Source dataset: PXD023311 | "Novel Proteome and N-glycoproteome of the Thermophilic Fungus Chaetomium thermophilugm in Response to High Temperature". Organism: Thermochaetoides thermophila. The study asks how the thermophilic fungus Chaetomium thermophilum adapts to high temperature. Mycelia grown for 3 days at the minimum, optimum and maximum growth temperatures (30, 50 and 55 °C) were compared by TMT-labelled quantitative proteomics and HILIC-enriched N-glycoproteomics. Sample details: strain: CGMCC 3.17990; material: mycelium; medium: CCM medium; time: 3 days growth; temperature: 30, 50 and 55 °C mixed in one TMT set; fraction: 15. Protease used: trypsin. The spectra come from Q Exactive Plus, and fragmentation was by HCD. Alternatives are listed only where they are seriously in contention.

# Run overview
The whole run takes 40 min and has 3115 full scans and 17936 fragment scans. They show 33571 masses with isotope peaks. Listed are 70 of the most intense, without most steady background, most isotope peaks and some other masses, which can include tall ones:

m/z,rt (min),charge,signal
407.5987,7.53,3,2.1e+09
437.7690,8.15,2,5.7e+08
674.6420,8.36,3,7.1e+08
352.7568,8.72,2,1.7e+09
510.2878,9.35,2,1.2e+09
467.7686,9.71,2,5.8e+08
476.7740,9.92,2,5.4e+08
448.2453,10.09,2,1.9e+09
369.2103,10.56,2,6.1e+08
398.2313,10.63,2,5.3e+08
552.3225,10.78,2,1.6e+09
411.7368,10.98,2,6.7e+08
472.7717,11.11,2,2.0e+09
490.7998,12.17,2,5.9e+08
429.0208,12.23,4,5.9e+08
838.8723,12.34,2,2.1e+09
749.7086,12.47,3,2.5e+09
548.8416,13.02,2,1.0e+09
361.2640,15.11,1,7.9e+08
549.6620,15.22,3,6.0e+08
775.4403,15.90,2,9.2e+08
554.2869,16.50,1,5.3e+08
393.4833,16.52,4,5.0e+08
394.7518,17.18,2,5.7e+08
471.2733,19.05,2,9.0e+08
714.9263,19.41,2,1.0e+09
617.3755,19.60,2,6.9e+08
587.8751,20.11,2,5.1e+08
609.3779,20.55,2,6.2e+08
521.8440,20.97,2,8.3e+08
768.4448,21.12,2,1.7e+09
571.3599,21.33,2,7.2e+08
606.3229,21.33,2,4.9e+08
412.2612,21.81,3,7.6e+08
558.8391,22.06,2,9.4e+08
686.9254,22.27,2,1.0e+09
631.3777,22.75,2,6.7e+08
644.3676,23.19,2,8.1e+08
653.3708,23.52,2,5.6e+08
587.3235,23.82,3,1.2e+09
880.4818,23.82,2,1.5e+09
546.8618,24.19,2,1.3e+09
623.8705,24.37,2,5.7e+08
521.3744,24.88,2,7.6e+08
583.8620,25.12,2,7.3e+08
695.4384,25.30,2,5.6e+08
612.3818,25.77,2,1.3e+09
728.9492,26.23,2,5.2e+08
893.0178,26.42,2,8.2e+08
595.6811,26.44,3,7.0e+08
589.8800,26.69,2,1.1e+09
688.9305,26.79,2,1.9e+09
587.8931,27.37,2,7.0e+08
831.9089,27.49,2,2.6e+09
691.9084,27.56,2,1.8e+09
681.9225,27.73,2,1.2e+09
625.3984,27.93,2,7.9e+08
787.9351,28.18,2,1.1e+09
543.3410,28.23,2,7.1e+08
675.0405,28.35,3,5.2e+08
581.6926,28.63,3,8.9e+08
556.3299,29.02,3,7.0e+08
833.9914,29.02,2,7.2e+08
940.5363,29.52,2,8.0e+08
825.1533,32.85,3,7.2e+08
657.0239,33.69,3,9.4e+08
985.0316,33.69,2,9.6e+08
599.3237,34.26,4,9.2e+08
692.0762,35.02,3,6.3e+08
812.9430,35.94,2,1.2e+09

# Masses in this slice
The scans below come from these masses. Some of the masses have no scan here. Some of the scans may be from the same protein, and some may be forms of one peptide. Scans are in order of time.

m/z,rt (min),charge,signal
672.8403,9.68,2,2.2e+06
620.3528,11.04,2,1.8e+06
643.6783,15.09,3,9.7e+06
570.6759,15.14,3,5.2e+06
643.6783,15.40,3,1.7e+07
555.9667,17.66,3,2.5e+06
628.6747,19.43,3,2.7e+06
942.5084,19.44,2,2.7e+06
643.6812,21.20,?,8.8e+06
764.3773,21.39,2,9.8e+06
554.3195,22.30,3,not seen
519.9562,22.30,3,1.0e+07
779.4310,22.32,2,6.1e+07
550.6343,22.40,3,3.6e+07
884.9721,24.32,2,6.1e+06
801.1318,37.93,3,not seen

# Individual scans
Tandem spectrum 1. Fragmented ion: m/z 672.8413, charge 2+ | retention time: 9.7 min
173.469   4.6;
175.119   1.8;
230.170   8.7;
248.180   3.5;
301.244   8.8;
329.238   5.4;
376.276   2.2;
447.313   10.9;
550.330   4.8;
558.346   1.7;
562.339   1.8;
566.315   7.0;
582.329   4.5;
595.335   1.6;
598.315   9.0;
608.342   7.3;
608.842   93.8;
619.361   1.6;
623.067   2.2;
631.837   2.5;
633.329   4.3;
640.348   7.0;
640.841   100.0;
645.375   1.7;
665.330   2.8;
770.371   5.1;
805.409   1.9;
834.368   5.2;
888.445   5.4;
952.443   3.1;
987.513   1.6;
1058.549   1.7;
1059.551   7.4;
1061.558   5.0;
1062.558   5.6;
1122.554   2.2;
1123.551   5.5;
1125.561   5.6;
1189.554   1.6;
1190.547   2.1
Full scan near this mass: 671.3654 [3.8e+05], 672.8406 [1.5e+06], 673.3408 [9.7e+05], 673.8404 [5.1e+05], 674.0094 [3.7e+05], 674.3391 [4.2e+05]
Peak assignments: [(640.841, "precursor-CH4SO^2"), (447.313, "y2"), (301.244, "a1"), (230.170, "whole tag"), (329.238, "b1"), (834.368, "b5-CH4SO"), (952.443, "y6-CH4SO"), (376.276, "y1"), (805.409, "y5-CH4SO"), (562.339, "y3"), (645.375, "y4-CH4SO")]
Peptide candidates:
1. (+229.16)-VM(+15.99)C(+57.02)M(+15.99)DAK(+229.16), probability 90%
Protein: Succinate--CoA ligase [ADP-forming] subunit beta, mitochondrial (CTHT_0005390, G0RY46, Chaetomium thermophilum)

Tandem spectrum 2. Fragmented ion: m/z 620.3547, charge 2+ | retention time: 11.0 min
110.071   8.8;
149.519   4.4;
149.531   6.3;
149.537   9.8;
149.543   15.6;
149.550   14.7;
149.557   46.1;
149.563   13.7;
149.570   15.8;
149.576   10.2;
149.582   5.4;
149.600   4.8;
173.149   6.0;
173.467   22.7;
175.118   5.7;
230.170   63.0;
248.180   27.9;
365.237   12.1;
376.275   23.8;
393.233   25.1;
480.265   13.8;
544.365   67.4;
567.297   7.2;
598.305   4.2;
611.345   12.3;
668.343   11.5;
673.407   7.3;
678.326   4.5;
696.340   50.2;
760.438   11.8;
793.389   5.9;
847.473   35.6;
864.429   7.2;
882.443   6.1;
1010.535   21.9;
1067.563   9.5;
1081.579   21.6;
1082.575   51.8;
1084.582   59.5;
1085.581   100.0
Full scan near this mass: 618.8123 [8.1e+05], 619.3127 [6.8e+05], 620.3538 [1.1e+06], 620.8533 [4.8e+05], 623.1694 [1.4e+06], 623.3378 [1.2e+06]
Peak assignments: [(544.365, "y3"), (230.170, "whole tag"), (696.340, "b4"), (847.473, "y6"), (393.233, "b1"), (376.275, "y1"), (480.265, "b2"), (611.345, "precursor-H2O^2"), (365.237, "a1"), (760.438, "y5"), (668.343, "a4"), (673.407, "y4"), (864.429, "b6"), (567.297, "b3"), (793.389, "b5"), (678.326, "b4-H2O")]
Peptide candidates:
1. (+229.16)-YSSEPAK(+229.16), probability 99%
Protein: Peroxidase (CTHT_0054130, G0SBM7, Chaetomium thermophilum)

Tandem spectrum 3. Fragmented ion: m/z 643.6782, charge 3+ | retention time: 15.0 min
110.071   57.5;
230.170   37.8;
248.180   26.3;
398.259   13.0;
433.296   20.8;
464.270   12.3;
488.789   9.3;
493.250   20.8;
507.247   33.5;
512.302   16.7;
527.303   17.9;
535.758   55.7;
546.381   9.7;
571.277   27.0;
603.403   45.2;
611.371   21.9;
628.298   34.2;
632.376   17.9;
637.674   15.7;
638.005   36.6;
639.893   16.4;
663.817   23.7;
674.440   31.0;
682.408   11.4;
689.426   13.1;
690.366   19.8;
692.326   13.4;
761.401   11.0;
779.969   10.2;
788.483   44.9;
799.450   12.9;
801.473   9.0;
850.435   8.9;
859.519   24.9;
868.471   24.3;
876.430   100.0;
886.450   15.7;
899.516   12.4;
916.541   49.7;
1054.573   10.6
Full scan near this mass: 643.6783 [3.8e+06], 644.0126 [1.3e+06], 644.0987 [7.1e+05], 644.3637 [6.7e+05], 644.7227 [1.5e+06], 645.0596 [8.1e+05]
Peak assignments: none
Peptide candidates: no confident match

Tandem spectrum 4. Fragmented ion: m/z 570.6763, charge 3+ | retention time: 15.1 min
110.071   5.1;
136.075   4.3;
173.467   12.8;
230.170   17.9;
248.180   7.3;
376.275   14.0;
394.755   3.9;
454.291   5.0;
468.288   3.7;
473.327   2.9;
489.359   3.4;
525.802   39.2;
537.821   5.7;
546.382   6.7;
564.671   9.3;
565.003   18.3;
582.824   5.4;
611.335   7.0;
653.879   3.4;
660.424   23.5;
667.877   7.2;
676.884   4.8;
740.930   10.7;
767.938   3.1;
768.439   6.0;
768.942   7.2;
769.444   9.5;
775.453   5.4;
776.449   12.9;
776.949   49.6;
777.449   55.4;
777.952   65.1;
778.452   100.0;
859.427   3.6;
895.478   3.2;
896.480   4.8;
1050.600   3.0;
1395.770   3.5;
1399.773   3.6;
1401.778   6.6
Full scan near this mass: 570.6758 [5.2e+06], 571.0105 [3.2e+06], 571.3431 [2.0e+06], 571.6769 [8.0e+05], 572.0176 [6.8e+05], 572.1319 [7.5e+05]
Peak assignments: [(525.802, "b6^2"), (660.424, "y4"), (565.003, "precursor-NH3^3"), (230.170, "whole tag"), (376.275, "y1"), (564.671, "precursor-H2O^3"), (667.877, "b9^2"), (611.335, "b8^2"), (546.382, "y3"), (775.453, "y5"), (582.824, "b7^2"), (394.755, "b4^2"), (468.288, "b5^2"), (489.359, "y2"), (1050.600, "b6")]
Peptide candidates:
1. (+229.16)-GK(+229.16)GSFDNGLK(+229.16), probability 99%
Protein: Succinate--CoA ligase [ADP-forming] subunit beta, mitochondrial (CTHT_0005390, G0RY46, Chaetomium thermophilum)

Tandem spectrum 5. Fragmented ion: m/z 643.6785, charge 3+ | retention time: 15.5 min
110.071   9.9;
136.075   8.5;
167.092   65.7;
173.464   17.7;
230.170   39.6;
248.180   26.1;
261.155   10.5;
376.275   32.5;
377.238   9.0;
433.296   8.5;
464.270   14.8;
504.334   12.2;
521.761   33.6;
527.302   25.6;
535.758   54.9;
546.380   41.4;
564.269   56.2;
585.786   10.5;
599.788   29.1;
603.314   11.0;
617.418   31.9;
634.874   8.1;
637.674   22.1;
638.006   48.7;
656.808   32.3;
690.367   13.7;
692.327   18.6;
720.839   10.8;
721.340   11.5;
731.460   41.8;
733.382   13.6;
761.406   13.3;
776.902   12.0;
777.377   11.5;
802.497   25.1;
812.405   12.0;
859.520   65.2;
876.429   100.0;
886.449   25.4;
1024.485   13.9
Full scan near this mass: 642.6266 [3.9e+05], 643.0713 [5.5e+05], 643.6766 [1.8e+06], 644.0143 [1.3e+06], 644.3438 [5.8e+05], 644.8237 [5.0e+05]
Peak assignments: [(876.429, "b6"), (859.520, "y7"), (564.269, "b8^2"), (535.758, "b7^2"), (638.006, "precursor-NH3^3"), (731.460, "y5"), (546.380, "y3"), (230.170, "whole tag"), (376.275, "y1"), (656.808, "b10^2"), (617.418, "y4"), (599.788, "b9^2"), (527.302, "y8^2"), (802.497, "y6"), (637.674, "precursor-H2O^3"), (692.327, "b11^2"), (464.270, "b2"), (690.367, "b4"), (733.382, "y12^2"), (761.406, "b5"), (776.902, "y13^2"), (721.340, "b12^2 M+1"), (777.377, "b13^2"), (720.839, "b12^2"), (110.071, "immonium H"), (377.238, "b1")]
Peptide candidates:
1. (+229.16)-FSPEADH(+57.02)GANAGLK(+229.16), probability 90%
Protein: Peroxidase (CTHT_0054130, G0SBM7, Chaetomium thermophilum)

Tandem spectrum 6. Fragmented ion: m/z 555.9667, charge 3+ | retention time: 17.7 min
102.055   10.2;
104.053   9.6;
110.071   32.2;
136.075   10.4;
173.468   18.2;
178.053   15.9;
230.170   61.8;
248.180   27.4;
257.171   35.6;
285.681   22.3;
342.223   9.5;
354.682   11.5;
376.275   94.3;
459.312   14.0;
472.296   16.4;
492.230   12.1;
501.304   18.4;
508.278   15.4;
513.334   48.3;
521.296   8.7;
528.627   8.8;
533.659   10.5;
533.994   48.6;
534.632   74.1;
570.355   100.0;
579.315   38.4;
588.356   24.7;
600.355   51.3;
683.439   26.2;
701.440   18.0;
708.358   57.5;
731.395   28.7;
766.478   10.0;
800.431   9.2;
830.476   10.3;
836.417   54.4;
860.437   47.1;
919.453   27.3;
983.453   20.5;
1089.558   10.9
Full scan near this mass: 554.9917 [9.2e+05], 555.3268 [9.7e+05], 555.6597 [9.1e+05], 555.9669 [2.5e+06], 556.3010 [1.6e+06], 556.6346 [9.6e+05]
Peak assignments: [(570.355, "y3"), (376.275, "y1"), (534.632, "precursor-CH4SO^3"), (230.170, "whole tag"), (708.358, "b4"), (836.417, "b5"), (513.334, "y2"), (579.315, "b3"), (257.171, "y2^2"), (110.071, "immonium H"), (919.453, "b6-CH4SO"), (683.439, "y4"), (285.681, "y3^2"), (983.453, "b6"), (508.278, "b2"), (1089.558, "b8-CH4SO"), (830.476, "y5"), (102.055, "immonium E"), (766.478, "y5-CH4SO"), (104.053, "immonium M"), (342.223, "y4^2")]
Peptide candidates:
1. (+229.16)-MFAEQM(+15.99)IGHK(+229.16), probability 99%
Protein: Succinate--CoA ligase [ADP-forming] subunit beta, mitochondrial (CTHT_0005390, G0RY46, Chaetomium thermophilum)

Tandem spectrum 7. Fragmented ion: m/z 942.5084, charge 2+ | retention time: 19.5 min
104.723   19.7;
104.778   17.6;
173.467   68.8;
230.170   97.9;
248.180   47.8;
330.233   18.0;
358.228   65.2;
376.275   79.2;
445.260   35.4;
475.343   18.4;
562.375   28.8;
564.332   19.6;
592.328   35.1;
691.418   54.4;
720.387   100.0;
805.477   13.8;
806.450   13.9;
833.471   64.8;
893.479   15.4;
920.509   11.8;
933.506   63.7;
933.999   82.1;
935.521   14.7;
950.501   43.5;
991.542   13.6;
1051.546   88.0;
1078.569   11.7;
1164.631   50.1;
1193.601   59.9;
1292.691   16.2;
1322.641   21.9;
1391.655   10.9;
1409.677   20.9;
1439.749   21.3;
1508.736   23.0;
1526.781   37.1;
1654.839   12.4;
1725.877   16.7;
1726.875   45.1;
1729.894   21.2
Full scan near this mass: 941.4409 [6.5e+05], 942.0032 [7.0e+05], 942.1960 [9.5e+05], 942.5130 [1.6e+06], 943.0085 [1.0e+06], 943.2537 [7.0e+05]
Peak assignments: [(720.387, "b4"), (230.170, "whole tag"), (1051.546, "y8"), (933.999, "precursor-NH3^2"), (376.275, "y1"), (358.228, "b1"), (833.471, "b5"), (933.506, "precursor-H2O^2"), (1193.601, "b9"), (691.418, "y4"), (1164.631, "y9"), (950.501, "y7"), (1526.781, "y12"), (445.260, "b2"), (592.328, "b3"), (562.375, "y3"), (1508.736, "b12"), (1322.641, "b10"), (1439.749, "y11"), (1409.677, "b11"), (564.332, "a3"), (475.343, "y2"), (330.233, "a1"), (1292.691, "y10"), (893.479, "y6"), (806.450, "y5"), (805.477, "a5"), (991.542, "b7"), (1078.569, "b8"), (1391.655, "b11-H2O")]
Peptide candidates:
1. (+229.16)-QSFQITGSDESVK(+229.16), probability 99%
Protein: KH RNA-binding domain-containing protein (CTHT_0029580, G0S8E3, Chaetomium thermophilum)

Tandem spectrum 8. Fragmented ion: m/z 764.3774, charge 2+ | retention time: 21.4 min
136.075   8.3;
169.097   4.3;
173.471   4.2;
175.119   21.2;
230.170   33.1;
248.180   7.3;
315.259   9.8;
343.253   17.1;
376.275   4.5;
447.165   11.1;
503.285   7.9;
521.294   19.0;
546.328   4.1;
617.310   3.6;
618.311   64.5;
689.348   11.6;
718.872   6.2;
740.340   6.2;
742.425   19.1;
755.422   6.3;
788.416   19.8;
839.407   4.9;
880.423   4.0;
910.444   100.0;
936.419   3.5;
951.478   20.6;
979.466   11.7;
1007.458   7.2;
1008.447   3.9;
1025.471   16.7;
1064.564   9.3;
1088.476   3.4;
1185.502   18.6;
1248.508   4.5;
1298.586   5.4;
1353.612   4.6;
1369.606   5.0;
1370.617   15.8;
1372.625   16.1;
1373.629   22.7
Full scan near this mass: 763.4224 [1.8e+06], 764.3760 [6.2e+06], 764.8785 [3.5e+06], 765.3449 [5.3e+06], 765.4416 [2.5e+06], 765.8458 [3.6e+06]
Peak assignments: [(910.444, "y7"), (618.311, "b3"), (230.170, "whole tag"), (175.119, "y1"), (951.478, "b6"), (788.416, "b5"), (1185.502, "y9"), (343.253, "b1"), (1025.471, "y8"), (689.348, "b4"), (447.165, "y3-NH3"), (315.259, "a1"), (1064.564, "b7"), (136.075, "immonium Y"), (503.285, "b2"), (1007.458, "y8-H2O"), (740.340, "y5"), (839.407, "y6"), (1008.447, "y8-NH3")]
Peptide candidates:
1. (+229.16)-LC(+57.02)N(+0.98)AVYIC(+57.02)ER, probability 99%
Protein: Succinate--CoA ligase [ADP-forming] subunit beta, mitochondrial (CTHT_0005390, G0RY46, Chaetomium thermophilum)

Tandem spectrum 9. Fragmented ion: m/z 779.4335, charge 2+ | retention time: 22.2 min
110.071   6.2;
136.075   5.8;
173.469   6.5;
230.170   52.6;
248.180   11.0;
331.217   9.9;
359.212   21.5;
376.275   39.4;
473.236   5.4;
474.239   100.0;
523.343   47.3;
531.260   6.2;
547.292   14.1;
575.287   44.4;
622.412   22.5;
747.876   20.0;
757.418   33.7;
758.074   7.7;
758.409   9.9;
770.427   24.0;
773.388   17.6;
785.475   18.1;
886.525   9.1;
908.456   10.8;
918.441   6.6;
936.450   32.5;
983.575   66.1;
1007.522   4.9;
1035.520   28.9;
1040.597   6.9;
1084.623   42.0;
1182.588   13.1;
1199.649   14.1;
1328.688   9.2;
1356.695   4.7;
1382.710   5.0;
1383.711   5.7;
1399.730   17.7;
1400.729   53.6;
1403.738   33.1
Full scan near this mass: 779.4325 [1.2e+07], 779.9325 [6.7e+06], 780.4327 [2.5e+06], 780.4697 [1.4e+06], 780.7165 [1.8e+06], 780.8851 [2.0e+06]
Peak assignments: [(474.239, "b2"), (983.575, "y6"), (230.170, "whole tag"), (523.343, "y2"), (575.287, "b3"), (1084.623, "y7"), (376.275, "y1"), (936.450, "b6"), (1035.520, "b7"), (770.427, "precursor-H2O^2"), (622.412, "y3"), (359.212, "b1"), (785.475, "y4"), (773.388, "b5"), (1199.649, "y8"), (547.292, "a3"), (1182.588, "b8"), (908.456, "a6"), (331.217, "a1"), (886.525, "y5"), (918.441, "b6-H2O"), (136.075, "immonium Y"), (1007.522, "a7")]
Peptide candidates:
1. (+229.16)-EDTPTYVFK(+229.16), probability 99%
Protein: Peroxidase (CTHT_0054130, G0SBM7, Chaetomium thermophilum)

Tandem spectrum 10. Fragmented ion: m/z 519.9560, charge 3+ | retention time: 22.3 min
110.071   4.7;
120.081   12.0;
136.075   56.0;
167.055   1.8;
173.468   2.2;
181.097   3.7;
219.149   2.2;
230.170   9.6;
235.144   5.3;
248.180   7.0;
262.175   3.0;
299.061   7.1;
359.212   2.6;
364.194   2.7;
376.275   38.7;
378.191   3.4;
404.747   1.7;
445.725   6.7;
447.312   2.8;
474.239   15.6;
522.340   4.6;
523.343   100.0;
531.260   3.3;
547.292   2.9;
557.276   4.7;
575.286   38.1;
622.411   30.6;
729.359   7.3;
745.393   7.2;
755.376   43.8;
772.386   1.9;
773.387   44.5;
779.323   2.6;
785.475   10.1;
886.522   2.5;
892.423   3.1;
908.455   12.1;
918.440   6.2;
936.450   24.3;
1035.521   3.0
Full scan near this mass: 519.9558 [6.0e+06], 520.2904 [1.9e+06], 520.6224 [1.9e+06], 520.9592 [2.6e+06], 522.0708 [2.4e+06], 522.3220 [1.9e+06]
Same neutral mass as scan 9, in a different charge state and at about the same time. Recurring here: that scan's b5, b6, b7, y1, y2, y3, y4 and y5.
Peak assignments: [(523.343, "y2"), (136.075, "immonium Y"), (773.387, "b5"), (755.376, "b5-H2O"), (376.275, "y1"), (575.286, "b3"), (622.411, "y3"), (936.450, "b6"), (474.239, "b2"), (908.455, "a6"), (120.081, "immonium F"), (785.475, "y4"), (230.170, "whole tag"), (745.393, "a5"), (918.440, "b6-H2O"), (557.276, "b3-H2O"), (1035.521, "b7"), (262.175, "y2^2"), (547.292, "a3"), (359.212, "b1"), (886.522, "y5")]
Peptide candidates:
1. (+229.16)-EDTPTYVFK(+229.16), probability 99%
Protein: Peroxidase (CTHT_0054130, G0SBM7, Chaetomium thermophilum)

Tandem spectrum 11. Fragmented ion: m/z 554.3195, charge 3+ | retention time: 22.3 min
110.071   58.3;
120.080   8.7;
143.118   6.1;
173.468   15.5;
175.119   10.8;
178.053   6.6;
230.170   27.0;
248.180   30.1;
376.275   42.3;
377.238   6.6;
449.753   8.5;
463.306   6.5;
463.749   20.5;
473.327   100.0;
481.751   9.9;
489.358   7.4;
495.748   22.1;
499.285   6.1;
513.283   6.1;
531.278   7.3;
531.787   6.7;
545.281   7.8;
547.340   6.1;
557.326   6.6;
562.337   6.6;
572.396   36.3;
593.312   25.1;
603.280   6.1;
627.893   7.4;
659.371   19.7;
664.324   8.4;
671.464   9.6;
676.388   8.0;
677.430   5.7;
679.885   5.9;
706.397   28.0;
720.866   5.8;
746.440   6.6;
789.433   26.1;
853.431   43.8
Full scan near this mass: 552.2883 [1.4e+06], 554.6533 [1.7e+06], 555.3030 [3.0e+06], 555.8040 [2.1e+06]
Peak assignments: [(473.327, "y2"), (110.071, "immonium H"), (853.431, "b5"), (376.275, "y1"), (572.396, "y3"), (706.397, "b4"), (230.170, "whole tag"), (789.433, "b5-CH4SO"), (593.312, "b3"), (495.748, "b6^2"), (671.464, "y4"), (120.080, "immonium F"), (545.281, "b7^2")]
Peptide candidates:
1. (+229.16)-TFDLM(+15.99)HVVPK(+229.16), probability 98%
Protein: FAD/NAD(P)-binding domain-containing protein (CTHT_0049480, G0SBA1, Chaetomium thermophilum)

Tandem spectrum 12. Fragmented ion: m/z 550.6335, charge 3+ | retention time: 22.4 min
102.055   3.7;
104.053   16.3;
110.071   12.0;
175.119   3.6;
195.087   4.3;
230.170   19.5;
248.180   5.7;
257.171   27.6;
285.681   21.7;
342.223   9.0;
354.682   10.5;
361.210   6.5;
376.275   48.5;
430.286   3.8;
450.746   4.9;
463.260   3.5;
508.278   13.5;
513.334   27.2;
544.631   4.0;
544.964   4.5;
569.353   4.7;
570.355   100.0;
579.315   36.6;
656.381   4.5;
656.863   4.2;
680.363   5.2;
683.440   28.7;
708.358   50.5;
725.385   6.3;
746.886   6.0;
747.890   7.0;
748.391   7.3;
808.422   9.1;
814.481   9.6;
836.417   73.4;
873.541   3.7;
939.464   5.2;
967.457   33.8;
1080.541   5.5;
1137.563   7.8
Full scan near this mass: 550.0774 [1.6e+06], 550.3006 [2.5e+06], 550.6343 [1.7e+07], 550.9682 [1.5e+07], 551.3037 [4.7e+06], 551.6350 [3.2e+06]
Compared with scan 6, the neutral mass is about 16.00 Da lighter. The peaks in common include that scan's b5, y1, y2, y2^2, y3, y3^2, y4 and y4^2. Shifted by that mass: that scan's b6 to 967.457, y5 to 814.481.
Peak assignments: [(570.355, "y3"), (836.417, "b5"), (708.358, "b4"), (376.275, "y1"), (579.315, "b3"), (967.457, "b6"), (683.440, "y4"), (257.171, "y2^2"), (513.334, "y2"), (285.681, "y3^2"), (230.170, "whole tag"), (104.053, "immonium M"), (508.278, "b2"), (110.071, "immonium H"), (814.481, "y5"), (808.422, "a5"), (342.223, "y4^2"), (1137.563, "b8"), (361.210, "b1"), (1080.541, "b7"), (680.363, "a4"), (939.464, "a6"), (544.964, "precursor-NH3^3"), (195.087, "int(GH)"), (544.631, "precursor-H2O^3"), (102.055, "immonium E"), (463.260, "y6-NH3^2")]
Peptide candidates:
1. (+229.16)-MFAEQMIGHK(+229.16), probability 99%
Protein: Succinate--CoA ligase [ADP-forming] subunit beta, mitochondrial (CTHT_0005390, G0RY46, Chaetomium thermophilum)

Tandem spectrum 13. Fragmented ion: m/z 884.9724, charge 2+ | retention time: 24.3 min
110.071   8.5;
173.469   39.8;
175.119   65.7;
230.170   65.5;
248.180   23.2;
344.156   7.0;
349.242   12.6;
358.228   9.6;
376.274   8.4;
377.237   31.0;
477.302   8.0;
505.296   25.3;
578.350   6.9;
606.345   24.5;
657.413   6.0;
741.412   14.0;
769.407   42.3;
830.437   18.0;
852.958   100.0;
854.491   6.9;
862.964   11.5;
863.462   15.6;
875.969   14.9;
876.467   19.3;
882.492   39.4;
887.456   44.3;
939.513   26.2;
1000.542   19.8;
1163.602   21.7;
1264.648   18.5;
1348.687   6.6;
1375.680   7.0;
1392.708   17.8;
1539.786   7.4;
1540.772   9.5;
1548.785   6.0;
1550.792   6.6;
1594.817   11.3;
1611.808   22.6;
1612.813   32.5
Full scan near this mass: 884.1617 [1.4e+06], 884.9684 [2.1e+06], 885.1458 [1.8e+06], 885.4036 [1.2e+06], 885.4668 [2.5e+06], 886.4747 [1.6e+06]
Peak assignments: [(175.119, "y1"), (230.170, "whole tag"), (887.456, "y9"), (769.407, "b4"), (882.492, "b5"), (377.237, "b1"), (939.513, "b6"), (505.296, "b2"), (606.345, "b3"), (1163.602, "y11"), (1000.542, "y10"), (876.467, "precursor-NH3^2"), (1264.648, "y12"), (830.437, "y8"), (1392.708, "y13"), (875.969, "precursor-H2O^2"), (741.412, "a4"), (349.242, "a1"), (1594.817, "b13"), (477.302, "a2"), (1375.680, "y13-NH3"), (344.156, "y3-NH3"), (578.350, "a3"), (854.491, "a5")]
Peptide candidates:
1. (+229.16)-FQTYIGPGTTIADR, probability 99%
Protein: Secreted protein (CTHT_0010820, G0S0Q1, Chaetomium thermophilum)

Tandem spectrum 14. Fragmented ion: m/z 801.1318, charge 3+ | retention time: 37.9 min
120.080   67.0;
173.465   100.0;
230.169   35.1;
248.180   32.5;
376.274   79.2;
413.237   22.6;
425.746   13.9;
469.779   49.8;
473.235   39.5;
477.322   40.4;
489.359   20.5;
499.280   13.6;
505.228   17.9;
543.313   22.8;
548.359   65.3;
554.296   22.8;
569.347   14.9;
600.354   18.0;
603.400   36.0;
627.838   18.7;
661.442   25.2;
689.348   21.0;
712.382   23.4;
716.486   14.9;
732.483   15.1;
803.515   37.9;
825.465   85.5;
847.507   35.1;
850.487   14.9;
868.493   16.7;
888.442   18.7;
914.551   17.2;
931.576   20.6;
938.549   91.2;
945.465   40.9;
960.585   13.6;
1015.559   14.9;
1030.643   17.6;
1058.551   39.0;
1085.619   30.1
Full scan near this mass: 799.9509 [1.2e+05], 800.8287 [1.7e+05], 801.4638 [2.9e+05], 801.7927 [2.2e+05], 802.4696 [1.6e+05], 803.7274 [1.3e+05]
Peak assignments: [(376.274, "y1"), (945.465, "b7"), (1058.551, "b8"), (803.515, "y5"), (603.400, "y3"), (230.169, "whole tag"), (689.348, "b4"), (931.576, "y6"), (489.359, "y2"), (888.442, "b6"), (505.228, "b2"), (1030.643, "y7"), (914.551, "y6-NH3"), (716.486, "y4")]
Peptide candidates:
1. (+229.16)-C(+57.02)DAIAQGLITVVQSLNLK(+229.16), probability 99%
Protein: Succinate--CoA ligase [ADP-forming] subunit beta, mitochondrial (CTHT_0005390, G0RY46, Chaetomium thermophilum)

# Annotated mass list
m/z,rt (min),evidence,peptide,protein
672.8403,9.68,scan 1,(+229.16)-VM(+15.99)C(+57.02)M(+15.99)DAK(+229.16),"Succinate--CoA ligase [ADP-forming] subunit beta, mitochondrial (G0RY46)"
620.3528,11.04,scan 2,(+229.16)-YSSEPAK(+229.16),Peroxidase (G0SBM7)
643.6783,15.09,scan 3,not assigned,-
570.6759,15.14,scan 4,(+229.16)-GK(+229.16)GSFDNGLK(+229.16),"Succinate--CoA ligase [ADP-forming] subunit beta, mitochondrial (G0RY46)"
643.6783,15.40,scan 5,(+229.16)-FSPEADH(+57.02)GANAGLK(+229.16),Peroxidase (G0SBM7)
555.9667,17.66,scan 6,(+229.16)-MFAEQM(+15.99)IGHK(+229.16),"Succinate--CoA ligase [ADP-forming] subunit beta, mitochondrial (G0RY46)"
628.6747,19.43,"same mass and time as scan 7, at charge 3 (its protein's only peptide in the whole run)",(+229.16)-QSFQITGSDESVK(+229.16),KH RNA-binding domain-containing protein (G0S8E3) (rests on one peptide)
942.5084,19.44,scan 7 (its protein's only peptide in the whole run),(+229.16)-QSFQITGSDESVK(+229.16),KH RNA-binding domain-containing protein (G0S8E3) (rests on one peptide)
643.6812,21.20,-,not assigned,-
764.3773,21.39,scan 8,(+229.16)-LC(+57.02)N(+0.98)AVYIC(+57.02)ER,"Succinate--CoA ligase [ADP-forming] subunit beta, mitochondrial (G0RY46)"
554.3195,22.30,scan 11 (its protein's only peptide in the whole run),(+229.16)-TFDLM(+15.99)HVVPK(+229.16),FAD/NAD(P)-binding domain-containing protein (G0SBA1) (rests on one peptide)
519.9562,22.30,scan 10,(+229.16)-EDTPTYVFK(+229.16),Peroxidase (G0SBM7)
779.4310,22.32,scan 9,(+229.16)-EDTPTYVFK(+229.16),Peroxidase (G0SBM7)
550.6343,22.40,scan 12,(+229.16)-MFAEQMIGHK(+229.16),"Succinate--CoA ligase [ADP-forming] subunit beta, mitochondrial (G0RY46)"
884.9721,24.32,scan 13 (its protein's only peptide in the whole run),(+229.16)-FQTYIGPGTTIADR,Secreted protein (G0S0Q1) (rests on one peptide)
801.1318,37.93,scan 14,(+229.16)-C(+57.02)DAIAQGLITVVQSLNLK(+229.16),"Succinate--CoA ligase [ADP-forming] subunit beta, mitochondrial (G0RY46)"

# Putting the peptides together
- Scans 1, 4, 6, 8, 12 and 14: 5 peptides of Succinate--CoA ligase [ADP-forming] subunit beta, mitochondrial (CTHT_0005390, G0RY46, Chaetomium thermophilum). These scans cover residues 534-543, 557-566, 578-587, 695-701 and 811-828 of its 890 residues.
- Scans 2, 5, 9 and 10: 3 peptides of Peroxidase (CTHT_0054130, G0SBM7, Chaetomium thermophilum). These scans cover residues 36-42, 137-150 and 343-351 of its 355 residues.